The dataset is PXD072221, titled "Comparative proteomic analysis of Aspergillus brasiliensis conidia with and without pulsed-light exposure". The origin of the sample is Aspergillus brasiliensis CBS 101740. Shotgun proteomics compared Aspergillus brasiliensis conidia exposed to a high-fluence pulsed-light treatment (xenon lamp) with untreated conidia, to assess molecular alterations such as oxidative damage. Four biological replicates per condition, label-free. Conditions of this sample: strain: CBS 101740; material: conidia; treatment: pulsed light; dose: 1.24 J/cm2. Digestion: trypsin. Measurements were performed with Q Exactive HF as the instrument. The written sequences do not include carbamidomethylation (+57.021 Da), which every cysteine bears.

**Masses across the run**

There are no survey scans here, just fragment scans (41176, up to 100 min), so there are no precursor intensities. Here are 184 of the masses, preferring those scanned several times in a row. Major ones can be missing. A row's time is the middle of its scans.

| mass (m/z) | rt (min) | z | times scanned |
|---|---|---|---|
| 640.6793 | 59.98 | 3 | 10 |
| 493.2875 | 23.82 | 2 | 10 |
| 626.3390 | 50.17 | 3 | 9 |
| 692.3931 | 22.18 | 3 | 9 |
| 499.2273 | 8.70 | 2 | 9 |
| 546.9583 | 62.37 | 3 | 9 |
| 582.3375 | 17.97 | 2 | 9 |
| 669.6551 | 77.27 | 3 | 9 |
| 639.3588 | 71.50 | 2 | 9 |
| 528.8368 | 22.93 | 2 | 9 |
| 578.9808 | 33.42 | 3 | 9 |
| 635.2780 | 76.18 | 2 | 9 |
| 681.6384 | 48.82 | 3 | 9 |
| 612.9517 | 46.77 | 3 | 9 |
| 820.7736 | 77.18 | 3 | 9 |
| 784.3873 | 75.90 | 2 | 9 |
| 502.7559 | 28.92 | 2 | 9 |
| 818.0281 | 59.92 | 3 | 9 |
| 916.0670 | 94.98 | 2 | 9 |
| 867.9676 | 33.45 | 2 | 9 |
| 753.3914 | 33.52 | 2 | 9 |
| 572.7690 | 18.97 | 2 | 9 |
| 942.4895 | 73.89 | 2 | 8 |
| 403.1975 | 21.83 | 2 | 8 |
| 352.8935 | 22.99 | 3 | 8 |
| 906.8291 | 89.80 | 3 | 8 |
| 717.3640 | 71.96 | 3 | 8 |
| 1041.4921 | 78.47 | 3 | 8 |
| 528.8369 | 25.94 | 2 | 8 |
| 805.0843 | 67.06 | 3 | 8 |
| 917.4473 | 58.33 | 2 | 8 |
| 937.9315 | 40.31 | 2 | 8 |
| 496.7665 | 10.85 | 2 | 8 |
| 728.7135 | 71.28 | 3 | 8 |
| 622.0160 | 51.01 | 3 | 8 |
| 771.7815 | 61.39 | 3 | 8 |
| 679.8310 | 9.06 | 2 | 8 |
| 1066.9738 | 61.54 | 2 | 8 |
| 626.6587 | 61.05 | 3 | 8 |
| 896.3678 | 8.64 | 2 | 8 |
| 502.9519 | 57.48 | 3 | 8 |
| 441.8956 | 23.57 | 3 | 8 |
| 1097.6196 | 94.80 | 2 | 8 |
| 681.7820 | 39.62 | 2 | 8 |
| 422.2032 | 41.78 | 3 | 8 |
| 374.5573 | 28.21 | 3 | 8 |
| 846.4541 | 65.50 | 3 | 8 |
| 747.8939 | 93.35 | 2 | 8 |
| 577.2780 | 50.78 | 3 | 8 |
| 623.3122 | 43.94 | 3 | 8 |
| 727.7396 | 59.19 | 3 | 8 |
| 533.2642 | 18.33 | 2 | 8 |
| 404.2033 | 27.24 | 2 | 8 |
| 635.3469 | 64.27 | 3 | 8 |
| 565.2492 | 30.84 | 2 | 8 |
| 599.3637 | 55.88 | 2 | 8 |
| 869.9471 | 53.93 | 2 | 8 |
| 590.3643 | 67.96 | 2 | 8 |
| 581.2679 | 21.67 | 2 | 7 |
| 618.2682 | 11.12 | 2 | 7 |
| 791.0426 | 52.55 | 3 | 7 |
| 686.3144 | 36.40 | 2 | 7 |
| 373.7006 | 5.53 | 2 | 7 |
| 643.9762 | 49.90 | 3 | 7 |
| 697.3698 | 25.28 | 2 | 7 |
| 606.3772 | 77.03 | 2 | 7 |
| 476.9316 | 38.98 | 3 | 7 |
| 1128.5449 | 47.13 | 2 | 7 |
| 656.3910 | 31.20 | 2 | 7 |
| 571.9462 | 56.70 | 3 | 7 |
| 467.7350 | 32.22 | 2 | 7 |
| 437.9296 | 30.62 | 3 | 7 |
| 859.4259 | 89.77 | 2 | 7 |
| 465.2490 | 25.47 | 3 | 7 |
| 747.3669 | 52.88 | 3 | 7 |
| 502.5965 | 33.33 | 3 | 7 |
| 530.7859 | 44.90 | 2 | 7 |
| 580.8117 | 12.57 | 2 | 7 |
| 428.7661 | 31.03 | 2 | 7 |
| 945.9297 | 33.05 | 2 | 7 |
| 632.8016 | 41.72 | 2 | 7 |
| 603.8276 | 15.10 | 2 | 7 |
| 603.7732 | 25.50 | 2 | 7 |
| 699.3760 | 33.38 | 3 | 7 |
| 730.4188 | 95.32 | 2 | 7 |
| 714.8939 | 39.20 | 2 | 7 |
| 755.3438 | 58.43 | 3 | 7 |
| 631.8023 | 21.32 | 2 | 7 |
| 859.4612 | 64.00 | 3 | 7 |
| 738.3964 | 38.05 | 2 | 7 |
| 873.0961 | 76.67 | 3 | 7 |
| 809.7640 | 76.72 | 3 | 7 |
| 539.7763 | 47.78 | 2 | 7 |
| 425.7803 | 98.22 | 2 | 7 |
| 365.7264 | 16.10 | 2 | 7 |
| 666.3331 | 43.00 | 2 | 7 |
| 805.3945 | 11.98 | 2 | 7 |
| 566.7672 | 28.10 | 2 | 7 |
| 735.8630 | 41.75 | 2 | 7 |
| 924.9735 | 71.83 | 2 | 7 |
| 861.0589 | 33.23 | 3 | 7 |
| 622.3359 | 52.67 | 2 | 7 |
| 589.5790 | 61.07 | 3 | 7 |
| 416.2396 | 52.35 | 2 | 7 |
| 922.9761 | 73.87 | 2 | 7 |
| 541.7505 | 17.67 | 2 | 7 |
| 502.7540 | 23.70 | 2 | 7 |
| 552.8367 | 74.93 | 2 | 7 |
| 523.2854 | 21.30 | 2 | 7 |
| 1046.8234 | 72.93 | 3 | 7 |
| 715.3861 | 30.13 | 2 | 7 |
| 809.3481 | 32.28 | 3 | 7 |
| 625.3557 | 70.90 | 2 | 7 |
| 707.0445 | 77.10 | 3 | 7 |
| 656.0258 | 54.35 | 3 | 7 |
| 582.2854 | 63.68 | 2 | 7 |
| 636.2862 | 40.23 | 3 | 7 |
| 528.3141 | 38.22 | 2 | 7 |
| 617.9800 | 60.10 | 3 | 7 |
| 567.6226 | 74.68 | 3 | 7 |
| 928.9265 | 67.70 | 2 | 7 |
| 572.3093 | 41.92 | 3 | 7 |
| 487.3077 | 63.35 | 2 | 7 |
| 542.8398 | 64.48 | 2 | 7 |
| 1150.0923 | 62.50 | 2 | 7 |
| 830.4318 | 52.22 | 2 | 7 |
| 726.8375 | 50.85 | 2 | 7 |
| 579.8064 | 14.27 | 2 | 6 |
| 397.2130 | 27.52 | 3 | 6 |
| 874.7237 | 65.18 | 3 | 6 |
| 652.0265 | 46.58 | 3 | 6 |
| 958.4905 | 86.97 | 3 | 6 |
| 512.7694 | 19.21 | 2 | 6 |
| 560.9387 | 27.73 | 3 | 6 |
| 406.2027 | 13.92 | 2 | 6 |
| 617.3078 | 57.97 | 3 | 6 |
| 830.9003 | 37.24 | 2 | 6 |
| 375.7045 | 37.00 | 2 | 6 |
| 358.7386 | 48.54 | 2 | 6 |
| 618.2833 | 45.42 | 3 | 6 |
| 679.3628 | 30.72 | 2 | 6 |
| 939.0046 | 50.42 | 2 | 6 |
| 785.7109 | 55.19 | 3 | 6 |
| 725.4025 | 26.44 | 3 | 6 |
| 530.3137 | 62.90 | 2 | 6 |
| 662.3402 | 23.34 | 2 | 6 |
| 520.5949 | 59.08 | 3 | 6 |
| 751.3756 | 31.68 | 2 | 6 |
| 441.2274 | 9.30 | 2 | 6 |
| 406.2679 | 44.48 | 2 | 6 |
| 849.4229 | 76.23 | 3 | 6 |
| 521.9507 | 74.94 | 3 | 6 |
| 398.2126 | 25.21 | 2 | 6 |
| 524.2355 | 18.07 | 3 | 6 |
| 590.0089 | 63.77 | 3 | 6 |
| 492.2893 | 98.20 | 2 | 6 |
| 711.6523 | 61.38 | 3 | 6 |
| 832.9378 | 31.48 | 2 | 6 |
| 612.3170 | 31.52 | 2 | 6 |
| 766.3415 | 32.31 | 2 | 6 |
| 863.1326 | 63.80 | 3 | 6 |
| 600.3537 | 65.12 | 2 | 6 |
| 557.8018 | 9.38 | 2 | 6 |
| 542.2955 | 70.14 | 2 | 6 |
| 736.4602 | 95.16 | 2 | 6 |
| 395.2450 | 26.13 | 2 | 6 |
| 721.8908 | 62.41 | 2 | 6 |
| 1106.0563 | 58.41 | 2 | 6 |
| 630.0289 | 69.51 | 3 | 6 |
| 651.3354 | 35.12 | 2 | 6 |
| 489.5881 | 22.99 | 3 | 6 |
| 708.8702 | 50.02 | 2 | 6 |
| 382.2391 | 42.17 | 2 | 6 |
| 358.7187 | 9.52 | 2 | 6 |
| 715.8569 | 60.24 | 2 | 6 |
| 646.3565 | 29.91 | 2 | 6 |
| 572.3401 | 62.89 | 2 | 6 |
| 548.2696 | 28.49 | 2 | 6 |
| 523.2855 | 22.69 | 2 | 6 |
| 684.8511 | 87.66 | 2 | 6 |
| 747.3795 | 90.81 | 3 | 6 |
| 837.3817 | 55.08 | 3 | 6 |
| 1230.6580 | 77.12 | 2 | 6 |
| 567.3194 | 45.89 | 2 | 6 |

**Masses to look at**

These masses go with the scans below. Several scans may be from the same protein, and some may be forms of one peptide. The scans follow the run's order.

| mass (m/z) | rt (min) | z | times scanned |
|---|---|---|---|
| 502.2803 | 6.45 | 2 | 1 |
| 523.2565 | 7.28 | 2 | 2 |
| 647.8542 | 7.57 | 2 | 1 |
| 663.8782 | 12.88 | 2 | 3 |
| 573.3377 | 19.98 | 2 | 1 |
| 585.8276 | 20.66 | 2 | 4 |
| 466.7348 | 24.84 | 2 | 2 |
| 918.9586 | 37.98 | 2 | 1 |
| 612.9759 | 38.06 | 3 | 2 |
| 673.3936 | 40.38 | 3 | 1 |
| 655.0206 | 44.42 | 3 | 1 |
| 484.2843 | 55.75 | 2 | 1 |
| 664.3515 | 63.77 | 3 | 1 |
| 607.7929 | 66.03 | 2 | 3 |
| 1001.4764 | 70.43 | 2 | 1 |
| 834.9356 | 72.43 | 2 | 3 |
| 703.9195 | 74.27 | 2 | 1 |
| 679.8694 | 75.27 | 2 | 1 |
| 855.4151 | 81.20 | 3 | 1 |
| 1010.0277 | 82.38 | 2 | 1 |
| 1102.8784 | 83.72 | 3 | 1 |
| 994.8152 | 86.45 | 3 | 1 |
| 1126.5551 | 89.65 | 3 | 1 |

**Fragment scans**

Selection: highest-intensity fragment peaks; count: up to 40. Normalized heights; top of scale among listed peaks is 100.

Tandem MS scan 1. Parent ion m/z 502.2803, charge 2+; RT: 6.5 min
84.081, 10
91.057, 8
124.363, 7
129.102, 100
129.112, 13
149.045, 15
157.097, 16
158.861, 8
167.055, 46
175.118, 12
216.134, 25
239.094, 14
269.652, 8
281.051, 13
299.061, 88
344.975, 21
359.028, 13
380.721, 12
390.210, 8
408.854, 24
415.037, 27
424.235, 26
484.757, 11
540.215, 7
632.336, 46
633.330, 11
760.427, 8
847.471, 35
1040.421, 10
Fragment ions:
immonium K-NH3	84.081
a2+	129.102
immonium R	129.112
b2+	157.097
y1+	175.118
a3+	216.134
y6++	380.721
y3+	390.210
y7++	424.235
y5+	632.336
y6+	760.427
y7+	847.471
Call: GVSKELQSR, probability 0.99
Protein: Short-chain dehydrogenase (ASPBRDRAFT_130005, A0A1L9UE14)

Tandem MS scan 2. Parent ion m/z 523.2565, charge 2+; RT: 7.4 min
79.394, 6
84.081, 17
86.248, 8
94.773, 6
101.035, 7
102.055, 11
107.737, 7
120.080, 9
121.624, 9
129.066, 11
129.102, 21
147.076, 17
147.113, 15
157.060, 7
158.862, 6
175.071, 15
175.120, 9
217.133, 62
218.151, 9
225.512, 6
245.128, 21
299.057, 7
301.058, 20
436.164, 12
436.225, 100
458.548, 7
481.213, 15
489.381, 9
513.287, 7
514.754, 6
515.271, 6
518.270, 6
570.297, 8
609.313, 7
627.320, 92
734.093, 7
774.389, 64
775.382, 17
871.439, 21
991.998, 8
Fragment ions:
immonium K-NH3	84.081
immonium F	120.080
int. GA	129.066
y1-H2O+	129.102
a2+	147.076
y1+	147.113
b2-H2O+	157.060
b2+	175.071
int. PF-CO	217.133
y2+	218.151
int. PF	245.128
y9++	436.225
y6+	570.297
y7-H2O+	609.313
y7+	627.320
y8+	774.389
y9+	871.439
Call: SSPFGGASHAK, probability 0.99
Protein: 40S ribosomal protein S23 (ASPBRDRAFT_175054, A0A1L9UR92)

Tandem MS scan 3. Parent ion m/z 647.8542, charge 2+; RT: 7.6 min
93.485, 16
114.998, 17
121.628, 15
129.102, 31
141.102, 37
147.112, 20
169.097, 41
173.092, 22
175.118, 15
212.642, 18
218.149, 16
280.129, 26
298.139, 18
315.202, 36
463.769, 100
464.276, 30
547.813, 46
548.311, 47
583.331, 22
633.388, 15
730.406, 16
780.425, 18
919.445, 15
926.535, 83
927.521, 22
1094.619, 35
Fragment ions:
y1-H2O+	129.102
int. AP-CO	141.102
y1+	147.112
int. AP	169.097
a2+	173.092
y2+	218.149
b3-H2O+	280.129
b3+	298.139
y3+	315.202
y9++	463.769
y11++	547.813
y11++ iso1	548.311
y12++	583.331
y7+	730.406
y9+	926.535
y11+	1094.619
Call: EAPAPVKESAPAK, probability 0.99
Protein: NTF2 domain-containing protein (ASPBRDRAFT_130826, A0A1L9UCL0)

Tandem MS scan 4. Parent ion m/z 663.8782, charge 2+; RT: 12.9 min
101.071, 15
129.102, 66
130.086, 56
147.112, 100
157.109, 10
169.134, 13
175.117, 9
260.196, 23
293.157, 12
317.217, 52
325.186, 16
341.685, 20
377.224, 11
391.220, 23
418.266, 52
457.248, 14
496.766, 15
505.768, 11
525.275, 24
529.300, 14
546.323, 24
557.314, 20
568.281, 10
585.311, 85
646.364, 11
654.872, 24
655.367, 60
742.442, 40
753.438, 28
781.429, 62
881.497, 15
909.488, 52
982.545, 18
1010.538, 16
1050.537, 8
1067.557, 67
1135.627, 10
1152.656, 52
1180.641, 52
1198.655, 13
Fragment ions:
immonium Q	101.071
y1-H2O+	129.102
y1-NH3+	130.086
y1+	147.112
y2+	260.196
y3+	317.217
int. QPV	325.186
b6++	341.685
b7++	391.220
y4+	418.266
b4+	457.248
b9-H2O++	496.766
b9++	505.768
b10-H2O++	525.275
y5-NH3+	529.300
y5+	546.323
a5+	557.314
b5-NH3+	568.281
b5+	585.311
prec-H2O++	654.872
prec-NH3++	655.367
y7+	742.442
a7+	753.438
b7+	781.429
a8+	881.497
b8+	909.488
a9+	982.545
b9+	1010.538
b10-NH3+	1050.537
b10+	1067.557
b11+	1180.641
Call: RSVNQPVQTGLK, probability 0.99
Protein: ATP synthase subunit alpha (ASPBRDRAFT_43049, A0A1L9UJ47)

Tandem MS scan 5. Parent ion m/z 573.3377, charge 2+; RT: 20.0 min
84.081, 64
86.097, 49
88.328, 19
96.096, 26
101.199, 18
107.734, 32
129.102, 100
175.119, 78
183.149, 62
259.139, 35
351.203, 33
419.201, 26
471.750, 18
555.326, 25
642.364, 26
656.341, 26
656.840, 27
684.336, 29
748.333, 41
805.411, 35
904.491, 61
Fragment ions:
immonium K-NH3	84.081
immonium L/I	86.097
y1+	175.119
y5+	555.326
y6+	642.364
y7+	805.411
y8+	904.491
Call: KIVYSPPVSR, probability 0.99
Protein: quinol--cytochrome-c reductase (ASPBRDRAFT_40102, A0A1L9UTA2)

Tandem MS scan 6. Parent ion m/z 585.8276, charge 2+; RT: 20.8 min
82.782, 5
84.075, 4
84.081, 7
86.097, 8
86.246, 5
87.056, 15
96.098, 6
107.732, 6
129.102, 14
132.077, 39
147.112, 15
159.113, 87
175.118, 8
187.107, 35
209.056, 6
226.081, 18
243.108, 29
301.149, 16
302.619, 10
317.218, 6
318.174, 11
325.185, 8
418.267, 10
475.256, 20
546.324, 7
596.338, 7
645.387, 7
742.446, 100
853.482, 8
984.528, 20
Against scan 4, this peptide measures about 156.10 Da lighter. The peaks in common include scan 4's y1+, y3+, y4+, y5+ and y7+. Moved by the same mass: scan 4's b4+ to 301.149 (b3+ here).
Fragment ions:
immonium K-NH3	84.081
immonium L/I	86.097
immonium N	87.056
y1-H2O+	129.102
y1+	147.112
a2+	159.113
b2+	187.107
int. NQ	243.108
b3+	301.149
y3+	317.218
int. QPV	325.185
y4+	418.267
y5+	546.324
int. PVQTGL	596.338
y6+	645.387
y7+	742.446
y8-NH3+	853.482
Call: SVNQPVQTGLK, probability 0.99
Protein: ATP synthase subunit alpha (ASPBRDRAFT_43049, A0A1L9UJ47)

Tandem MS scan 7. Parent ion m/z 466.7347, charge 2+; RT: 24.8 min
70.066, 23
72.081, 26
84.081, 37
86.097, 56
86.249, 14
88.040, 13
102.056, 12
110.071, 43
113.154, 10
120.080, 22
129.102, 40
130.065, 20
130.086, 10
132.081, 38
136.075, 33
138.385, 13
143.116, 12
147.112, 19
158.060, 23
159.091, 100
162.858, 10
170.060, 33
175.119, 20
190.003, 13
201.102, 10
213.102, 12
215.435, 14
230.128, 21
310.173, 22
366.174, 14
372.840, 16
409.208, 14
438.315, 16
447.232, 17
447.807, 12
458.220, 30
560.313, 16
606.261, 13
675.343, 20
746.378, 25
Fragment ions:
immonium K-NH3	84.081
immonium L/I	86.097
immonium D	88.040
immonium H	110.071
y1-H2O+	129.102
y1-NH3+	130.086
immonium Y	136.075
y1+	147.112
immonium W	159.091
a2+	230.128
y2+	310.173
int. DLH	366.174
y3+	447.232
prec-NH3++	458.220
y4+	560.313
y5+	675.343
y6+	746.378
Call: WADLHYK, probability 0.99
Protein: 40S ribosomal protein S23 (ASPBRDRAFT_175054, A0A1L9UR92)

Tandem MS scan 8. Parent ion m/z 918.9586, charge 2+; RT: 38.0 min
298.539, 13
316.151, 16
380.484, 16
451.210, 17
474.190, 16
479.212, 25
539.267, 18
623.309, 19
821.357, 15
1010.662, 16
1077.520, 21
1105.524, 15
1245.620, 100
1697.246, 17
Fragment ions:
b3+	316.151
b4+	479.212
y9++	539.267
y11++	623.309
y9+	1077.520
y11+	1245.620
Call: LSDYIPAPYKNEEAAR, probability 0.90
Protein: quinol--cytochrome-c reductase (ASPBRDRAFT_40102, A0A1L9UTA2)

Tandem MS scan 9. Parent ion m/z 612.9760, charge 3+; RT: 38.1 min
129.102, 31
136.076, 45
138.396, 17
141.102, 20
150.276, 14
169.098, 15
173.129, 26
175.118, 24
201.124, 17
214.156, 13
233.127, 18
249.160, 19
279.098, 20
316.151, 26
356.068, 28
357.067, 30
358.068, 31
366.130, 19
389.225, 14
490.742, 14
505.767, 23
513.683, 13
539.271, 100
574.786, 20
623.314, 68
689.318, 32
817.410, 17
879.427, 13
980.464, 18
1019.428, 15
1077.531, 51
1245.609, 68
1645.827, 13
The same neutral mass as scan 8, in a different charge state and at about the same time. Recurring here: that scan's b3+, y9+, y9++, y11+ and y11++.
Fragment ions:
immonium Y	136.076
int. PA-CO	141.102
int. PA	169.098
a2+	173.129
y1+	175.118
b2+	201.124
int. DY	279.098
b3+	316.151
int. SDY	366.130
y8++	490.742
y9++	539.271
y10++	574.786
y11++	623.314
y6+	689.318
y7+	817.410
y8+	980.464
y9+	1077.531
y11+	1245.609
Call: LSDYIPAPYKNEEAAR, probability 0.99
Protein: quinol--cytochrome-c reductase (ASPBRDRAFT_40102, A0A1L9UTA2)

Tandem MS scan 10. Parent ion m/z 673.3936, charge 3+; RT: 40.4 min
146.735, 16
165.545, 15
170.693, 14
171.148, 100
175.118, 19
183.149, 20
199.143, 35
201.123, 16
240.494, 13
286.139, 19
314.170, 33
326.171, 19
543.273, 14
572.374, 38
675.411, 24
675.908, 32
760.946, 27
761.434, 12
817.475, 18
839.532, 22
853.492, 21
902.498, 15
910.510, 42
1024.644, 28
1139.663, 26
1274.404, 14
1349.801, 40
Fragment ions:
a2+	171.148
b2+	199.143
int. VDA	286.139
b3+	314.170
int. PID	326.171
y5+	572.374
y13++	675.411
y13++ iso1	675.908
y15++	760.946
y16++	817.475
y8+	839.532
y18++	910.510
y10+	1024.644
y11+	1139.663
y13+	1349.801
Call: VVDALGNPIDGKGPIPTKVK, probability 0.90
Protein: ATP synthase subunit alpha (ASPBRDRAFT_43049, A0A1L9UJ47)

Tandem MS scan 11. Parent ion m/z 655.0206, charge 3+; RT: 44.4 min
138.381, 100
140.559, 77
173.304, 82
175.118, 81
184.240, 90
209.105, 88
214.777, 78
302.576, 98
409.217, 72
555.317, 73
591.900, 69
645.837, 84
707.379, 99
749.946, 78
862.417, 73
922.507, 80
Fragment ions:
y1+	175.118
b2+	209.105
y3+	409.217
y6+	707.379
y8+	922.507
Call: HAVIIYDDLSKQAVAYR selected as M+1, probability 0.90
Protein: ATP synthase subunit alpha (ASPBRDRAFT_43049, A0A1L9UJ47)

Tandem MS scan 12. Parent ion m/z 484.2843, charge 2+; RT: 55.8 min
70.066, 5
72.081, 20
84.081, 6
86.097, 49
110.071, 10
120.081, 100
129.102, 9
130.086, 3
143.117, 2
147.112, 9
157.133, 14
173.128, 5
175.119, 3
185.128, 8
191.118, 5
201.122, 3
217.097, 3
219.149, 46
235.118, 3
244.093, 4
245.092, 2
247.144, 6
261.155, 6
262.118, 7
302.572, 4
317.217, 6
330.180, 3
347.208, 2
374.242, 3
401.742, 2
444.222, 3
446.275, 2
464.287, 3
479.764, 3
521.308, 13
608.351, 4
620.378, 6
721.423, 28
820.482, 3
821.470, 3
Fragment ions:
immonium V	72.081
immonium K-NH3	84.081
immonium L/I	86.097
immonium F	120.081
y1-H2O+	129.102
y1-NH3+	130.086
y1+	147.112
int. VT-CO	173.128
int. VT	201.122
a2+	219.149
b2+	247.144
y5++	261.155
int. GFG	262.118
y3+	317.217
b3-H2O+	330.180
y8-H2O++	401.742
y4-H2O+	446.275
y4+	464.287
y5+	521.308
y6+	620.378
y7+	721.423
y8+	820.482
Call: FVTVGFGIK, probability 0.99
Protein: Elongation factor 1-beta (ASPBRDRAFT_120976, A0A1L9UQJ0)

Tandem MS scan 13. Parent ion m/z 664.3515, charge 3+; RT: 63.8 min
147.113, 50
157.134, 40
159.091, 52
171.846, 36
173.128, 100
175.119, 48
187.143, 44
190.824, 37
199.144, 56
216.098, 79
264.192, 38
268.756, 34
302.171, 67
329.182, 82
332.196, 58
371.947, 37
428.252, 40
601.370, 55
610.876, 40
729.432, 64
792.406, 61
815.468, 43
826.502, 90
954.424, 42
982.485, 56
Fragment ions:
y1+	147.113
b2+	216.098
b3+	329.182
y3+	332.196
b4+	428.252
y6+	601.370
y7+	729.432
Call: SQLVFGTEAETVQVAVGQK, probability 0.90
Protein: NTF2 domain-containing protein (ASPBRDRAFT_130826, A0A1L9UCL0)

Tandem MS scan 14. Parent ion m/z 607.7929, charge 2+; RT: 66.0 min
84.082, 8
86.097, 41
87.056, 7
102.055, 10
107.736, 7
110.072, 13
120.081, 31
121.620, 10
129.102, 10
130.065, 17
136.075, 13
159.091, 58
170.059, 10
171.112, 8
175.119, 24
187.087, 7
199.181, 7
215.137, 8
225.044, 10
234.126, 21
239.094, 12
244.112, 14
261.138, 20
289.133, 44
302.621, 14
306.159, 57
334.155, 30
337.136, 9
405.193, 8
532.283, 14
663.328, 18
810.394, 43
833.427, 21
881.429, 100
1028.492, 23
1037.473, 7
Fragment ions: none
Call: unassigned

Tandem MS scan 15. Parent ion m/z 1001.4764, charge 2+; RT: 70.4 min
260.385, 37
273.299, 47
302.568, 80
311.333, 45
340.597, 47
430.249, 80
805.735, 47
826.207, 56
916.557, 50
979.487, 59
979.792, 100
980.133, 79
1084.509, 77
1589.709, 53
Fragment ions:
y3+	430.249
y9+	1084.509
y13+	1589.709
Call: GGPSLYQVDPSGSYYPWK selected as M+1, probability 0.60
Protein: Proteasome subunit alpha type (ASPBRDRAFT_42009, A0A1L9UL51), if the peptide is right

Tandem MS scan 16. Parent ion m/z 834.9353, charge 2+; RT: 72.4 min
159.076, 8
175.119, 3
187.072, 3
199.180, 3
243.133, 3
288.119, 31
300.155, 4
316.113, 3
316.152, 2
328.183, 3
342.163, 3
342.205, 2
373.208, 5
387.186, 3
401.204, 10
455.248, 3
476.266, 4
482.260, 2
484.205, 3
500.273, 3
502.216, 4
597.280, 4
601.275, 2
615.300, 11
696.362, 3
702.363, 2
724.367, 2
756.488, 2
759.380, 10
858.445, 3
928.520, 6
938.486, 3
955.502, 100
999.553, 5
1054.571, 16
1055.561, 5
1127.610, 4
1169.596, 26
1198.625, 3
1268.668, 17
Fragment ions:
b2+	159.076
y1+	175.119
int. GE	187.072
int. EI	243.133
b3+	288.119
int. GEI	300.155
int. EIV	342.205
a4+	373.208
b4+	401.204
y4+	476.266
b5-H2O+	482.260
b5+	500.273
b6-H2O+	597.280
b6+	615.300
b7-H2O+	696.362
y6+	702.363
y7+	759.380
y8+	858.445
y9-NH3+	938.486
y9+	955.502
y10+	1054.571
y11+	1169.596
y12+	1268.668
Call: TGEIVDVPVGPEMLGR, probability 0.99
Protein: ATP synthase subunit alpha (ASPBRDRAFT_43049, A0A1L9UJ47)

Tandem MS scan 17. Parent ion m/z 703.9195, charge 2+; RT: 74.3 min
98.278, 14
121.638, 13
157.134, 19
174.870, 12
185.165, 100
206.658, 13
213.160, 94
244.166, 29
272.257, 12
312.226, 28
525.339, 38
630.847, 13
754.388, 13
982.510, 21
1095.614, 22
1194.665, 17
Fragment ions:
a2+	185.165
b2+	213.160
y2+	244.166
b3+	312.226
y5+	525.339
y9+	982.510
y10+	1095.614
y11+	1194.665
Call: VIVIDINDPLAPK, probability 0.90
Protein: Inorganic pyrophosphatase (ASPBRDRAFT_117387, A0A1L9UVQ2)

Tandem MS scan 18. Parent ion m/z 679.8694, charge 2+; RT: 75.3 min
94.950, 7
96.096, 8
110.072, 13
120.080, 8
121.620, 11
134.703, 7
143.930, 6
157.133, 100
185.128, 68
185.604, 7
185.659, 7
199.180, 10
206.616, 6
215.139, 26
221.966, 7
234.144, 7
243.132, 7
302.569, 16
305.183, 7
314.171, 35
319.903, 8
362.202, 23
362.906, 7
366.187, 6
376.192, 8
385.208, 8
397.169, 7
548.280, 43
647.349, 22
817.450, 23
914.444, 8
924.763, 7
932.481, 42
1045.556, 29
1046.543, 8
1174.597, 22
Fragment ions:
a2+	157.133
b2+	185.128
int. IE-CO	215.139
y2+	234.144
int. IE	243.132
y3+	305.183
b3+	314.171
y4+	362.202
int. DGLV	385.208
y5+	548.280
y6+	647.349
y8+	817.450
y9+	932.481
y10+	1045.556
y11+	1174.597
Call: AIEIDGLVWGASK, probability 0.99
Protein: Elongation factor 1-beta (ASPBRDRAFT_120976, A0A1L9UQJ0)

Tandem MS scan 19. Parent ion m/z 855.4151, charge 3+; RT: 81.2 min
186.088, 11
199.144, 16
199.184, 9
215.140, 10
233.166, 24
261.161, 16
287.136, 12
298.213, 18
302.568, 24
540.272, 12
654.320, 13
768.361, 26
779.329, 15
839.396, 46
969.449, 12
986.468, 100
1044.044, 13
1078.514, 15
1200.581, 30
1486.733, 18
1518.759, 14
Fragment ions:
int. GQ	186.088
int. IT	215.140
a2+	233.166
b2+	261.161
int. TGQ	287.136
y4+	540.272
y6+	654.320
y7+	768.361
b7+	779.329
y8+	839.396
y9-NH3+	969.449
y9+	986.468
b9+	1078.514
y11+	1200.581
y14+	1486.733
Call: FLCTEGAWITGQTIFANGGYTTR, probability 0.90
Protein: Short-chain dehydrogenase (ASPBRDRAFT_130005, A0A1L9UE14)

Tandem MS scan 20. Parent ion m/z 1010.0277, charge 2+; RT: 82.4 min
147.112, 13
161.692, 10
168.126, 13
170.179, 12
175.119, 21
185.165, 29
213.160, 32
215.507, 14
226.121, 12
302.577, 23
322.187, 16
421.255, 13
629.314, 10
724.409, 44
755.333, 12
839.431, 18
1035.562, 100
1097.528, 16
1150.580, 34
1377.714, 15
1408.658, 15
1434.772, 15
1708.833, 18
Fragment ions:
y1+	175.119
a2+	185.165
b2+	213.160
y2+	322.187
y3+	421.255
y6+	724.409
y9+	1035.562
y10+	1150.580
y12+	1377.714
Call: VLVGSEGNLDPVDGFVVFR, probability 0.99
Protein: L-ascorbic acid binding protein (ASPBRDRAFT_76234, A0A1L9UFU1)

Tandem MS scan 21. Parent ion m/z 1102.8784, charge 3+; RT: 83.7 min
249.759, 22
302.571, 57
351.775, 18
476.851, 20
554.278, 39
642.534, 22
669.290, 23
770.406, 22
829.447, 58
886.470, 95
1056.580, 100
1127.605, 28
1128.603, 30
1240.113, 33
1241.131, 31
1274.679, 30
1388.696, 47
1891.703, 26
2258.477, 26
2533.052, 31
Fragment ions:
b5+	554.278
y7+	829.447
y8+	886.470
y10+	1056.580
y11+	1127.605
y11+ iso1	1128.603
y12+	1274.679
Call: EVDPLVYNM(ox)SLEDPGQINFAGIGGLNEQIR selected as M+2, probability 0.45 or EVDPLVYNMSLEDP(ox)GQINFAGIGGLNEQIR selected as M+2, probability 0.10
Too few site-determining ions to place the modification firmly.
Protein: AAA+ ATPase domain-containing protein (ASPBRDRAFT_128516, A0A1L9UGN4), if the peptide is right

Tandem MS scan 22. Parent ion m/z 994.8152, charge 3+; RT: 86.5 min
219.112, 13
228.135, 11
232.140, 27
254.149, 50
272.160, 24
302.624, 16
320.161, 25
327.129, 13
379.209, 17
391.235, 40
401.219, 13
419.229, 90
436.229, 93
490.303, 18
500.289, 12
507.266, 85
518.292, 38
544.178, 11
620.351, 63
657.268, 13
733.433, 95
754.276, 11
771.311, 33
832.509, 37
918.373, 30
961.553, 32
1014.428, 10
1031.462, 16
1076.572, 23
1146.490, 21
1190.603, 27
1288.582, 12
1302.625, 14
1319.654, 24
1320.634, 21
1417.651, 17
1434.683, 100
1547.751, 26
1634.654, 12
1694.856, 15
Fragment ions:
int. AF	219.112
int. LN	228.135
y2+	232.140
b3-H2O+	254.149
b3+	272.160
int. TAF	320.161
int. PND	327.129
y3+	379.209
a4+	391.235
b4-H2O+	401.219
b4+	419.229
y4+	436.229
a5+	490.303
b5-H2O+	500.289
y5+	507.266
b5+	518.292
int. PNDGC	544.178
y6+	620.351
int. PNDGCL	657.268
y7+	733.433
y8+	832.509
y9+	961.553
y10+	1076.572
y11+	1190.603
b12+	1288.582
y12-NH3+	1302.625
y12+	1319.654
b13-H2O+	1417.651
y13+	1434.683
y14+	1547.751
y15+	1694.856
Call: VTAFVPNDGCLNFIDENDEVLLAGFGR, probability 0.99
Protein: 40S ribosomal protein S23 (ASPBRDRAFT_175054, A0A1L9UR92)

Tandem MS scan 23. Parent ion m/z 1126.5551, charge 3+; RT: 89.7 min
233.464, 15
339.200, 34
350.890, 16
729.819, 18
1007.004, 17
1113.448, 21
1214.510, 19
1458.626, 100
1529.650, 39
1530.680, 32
Fragment ions:
int. PLQ	339.200
y12++	729.819
y9+	1113.448
y10+	1214.510
y12+	1458.626
y13+	1529.650
Call: YSIVVAATASEAAPLQYLAPFTGCAMGEWFR, probability 0.60
Protein: ATP synthase subunit alpha (ASPBRDRAFT_43049, A0A1L9UJ47), if the peptide is right

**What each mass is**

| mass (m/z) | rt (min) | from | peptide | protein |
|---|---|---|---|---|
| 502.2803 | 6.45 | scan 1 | GVSKELQSR | Short-chain dehydrogenase (A0A1L9UE14) |
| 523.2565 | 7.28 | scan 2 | SSPFGGASHAK | 40S ribosomal protein S23 (A0A1L9UR92) |
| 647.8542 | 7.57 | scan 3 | EAPAPVKESAPAK | NTF2 domain-containing protein (A0A1L9UCL0) |
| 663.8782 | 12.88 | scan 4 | RSVNQPVQTGLK | ATP synthase subunit alpha (A0A1L9UJ47) |
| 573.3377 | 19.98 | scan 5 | KIVYSPPVSR | quinol--cytochrome-c reductase (A0A1L9UTA2) |
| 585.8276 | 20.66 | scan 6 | SVNQPVQTGLK | ATP synthase subunit alpha (A0A1L9UJ47) |
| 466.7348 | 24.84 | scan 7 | WADLHYK | 40S ribosomal protein S23 (A0A1L9UR92) |
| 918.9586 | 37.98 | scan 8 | LSDYIPAPYKNEEAAR | quinol--cytochrome-c reductase (A0A1L9UTA2) |
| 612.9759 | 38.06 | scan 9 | LSDYIPAPYKNEEAAR | quinol--cytochrome-c reductase (A0A1L9UTA2) |
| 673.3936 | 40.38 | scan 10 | VVDALGNPIDGKGPIPTKVK | ATP synthase subunit alpha (A0A1L9UJ47) |
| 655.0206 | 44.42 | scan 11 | HAVIIYDDLSKQAVAYR selected as M+1 | ATP synthase subunit alpha (A0A1L9UJ47) |
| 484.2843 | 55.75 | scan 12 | FVTVGFGIK | Elongation factor 1-beta (A0A1L9UQJ0) |
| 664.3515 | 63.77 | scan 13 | SQLVFGTEAETVQVAVGQK | NTF2 domain-containing protein (A0A1L9UCL0) |
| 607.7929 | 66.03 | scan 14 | not assigned | - |
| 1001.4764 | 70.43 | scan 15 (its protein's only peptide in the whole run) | GGPSLYQVDPSGSYYPWK selected as M+1 (uncertain) | Proteasome subunit alpha type (A0A1L9UL51), if the peptide is right (rests on one peptide) |
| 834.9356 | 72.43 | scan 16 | TGEIVDVPVGPEMLGR | ATP synthase subunit alpha (A0A1L9UJ47) |
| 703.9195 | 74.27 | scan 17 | VIVIDINDPLAPK | Inorganic pyrophosphatase (A0A1L9UVQ2) |
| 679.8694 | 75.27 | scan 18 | AIEIDGLVWGASK | Elongation factor 1-beta (A0A1L9UQJ0) |
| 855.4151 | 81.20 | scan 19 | FLCTEGAWITGQTIFANGGYTTR | Short-chain dehydrogenase (A0A1L9UE14) |
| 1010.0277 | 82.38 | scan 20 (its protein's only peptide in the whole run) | VLVGSEGNLDPVDGFVVFR | L-ascorbic acid binding protein (A0A1L9UFU1) (rests on one peptide) |
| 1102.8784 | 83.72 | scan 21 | EVDPLVYNM(ox)SLEDPGQINFAGIGGLNEQIR selected as M+2 (only a guess) | AAA+ ATPase domain-containing protein (A0A1L9UGN4), if the peptide is right |
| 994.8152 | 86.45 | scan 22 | VTAFVPNDGCLNFIDENDEVLLAGFGR | 40S ribosomal protein S23 (A0A1L9UR92) |
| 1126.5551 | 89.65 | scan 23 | YSIVVAATASEAAPLQYLAPFTGCAMGEWFR (uncertain) | ATP synthase subunit alpha (A0A1L9UJ47), if the peptide is right |

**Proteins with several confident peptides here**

- Scans 1 and 19: 2 peptides of Short-chain dehydrogenase (ASPBRDRAFT_130005, A0A1L9UE14). These scans cover residues 170-178 and 228-250 of its 250 residues.
- Scans 2, 7 and 22: 3 peptides of 40S ribosomal protein S23 (ASPBRDRAFT_175054, A0A1L9UR92). These scans cover residues 24-30, 40-50 and 83-109 of its 145 residues.
- Scans 3 and 13: 2 peptides of NTF2 domain-containing protein (ASPBRDRAFT_130826, A0A1L9UCL0). These scans cover residues 88-106 and 293-305 of its 529 residues.
- Scans 4, 6, 10, 11 and 16: 5 peptides of ATP synthase subunit alpha (ASPBRDRAFT_43049, A0A1L9UJ47). These scans cover residues 48-83, 97-108 and 220-236 of its 467 residues. Scan 23 may belong here too.
- Scans 5, 8 and 9: 2 peptides of quinol--cytochrome-c reductase (ASPBRDRAFT_40102, A0A1L9UTA2). These scans cover residues 33-48 and 181-190 of its 191 residues.
- Scans 12 and 18: 2 peptides of Elongation factor 1-beta (ASPBRDRAFT_120976, A0A1L9UQJ0). These scans cover residues 165-186 of its 304 residues.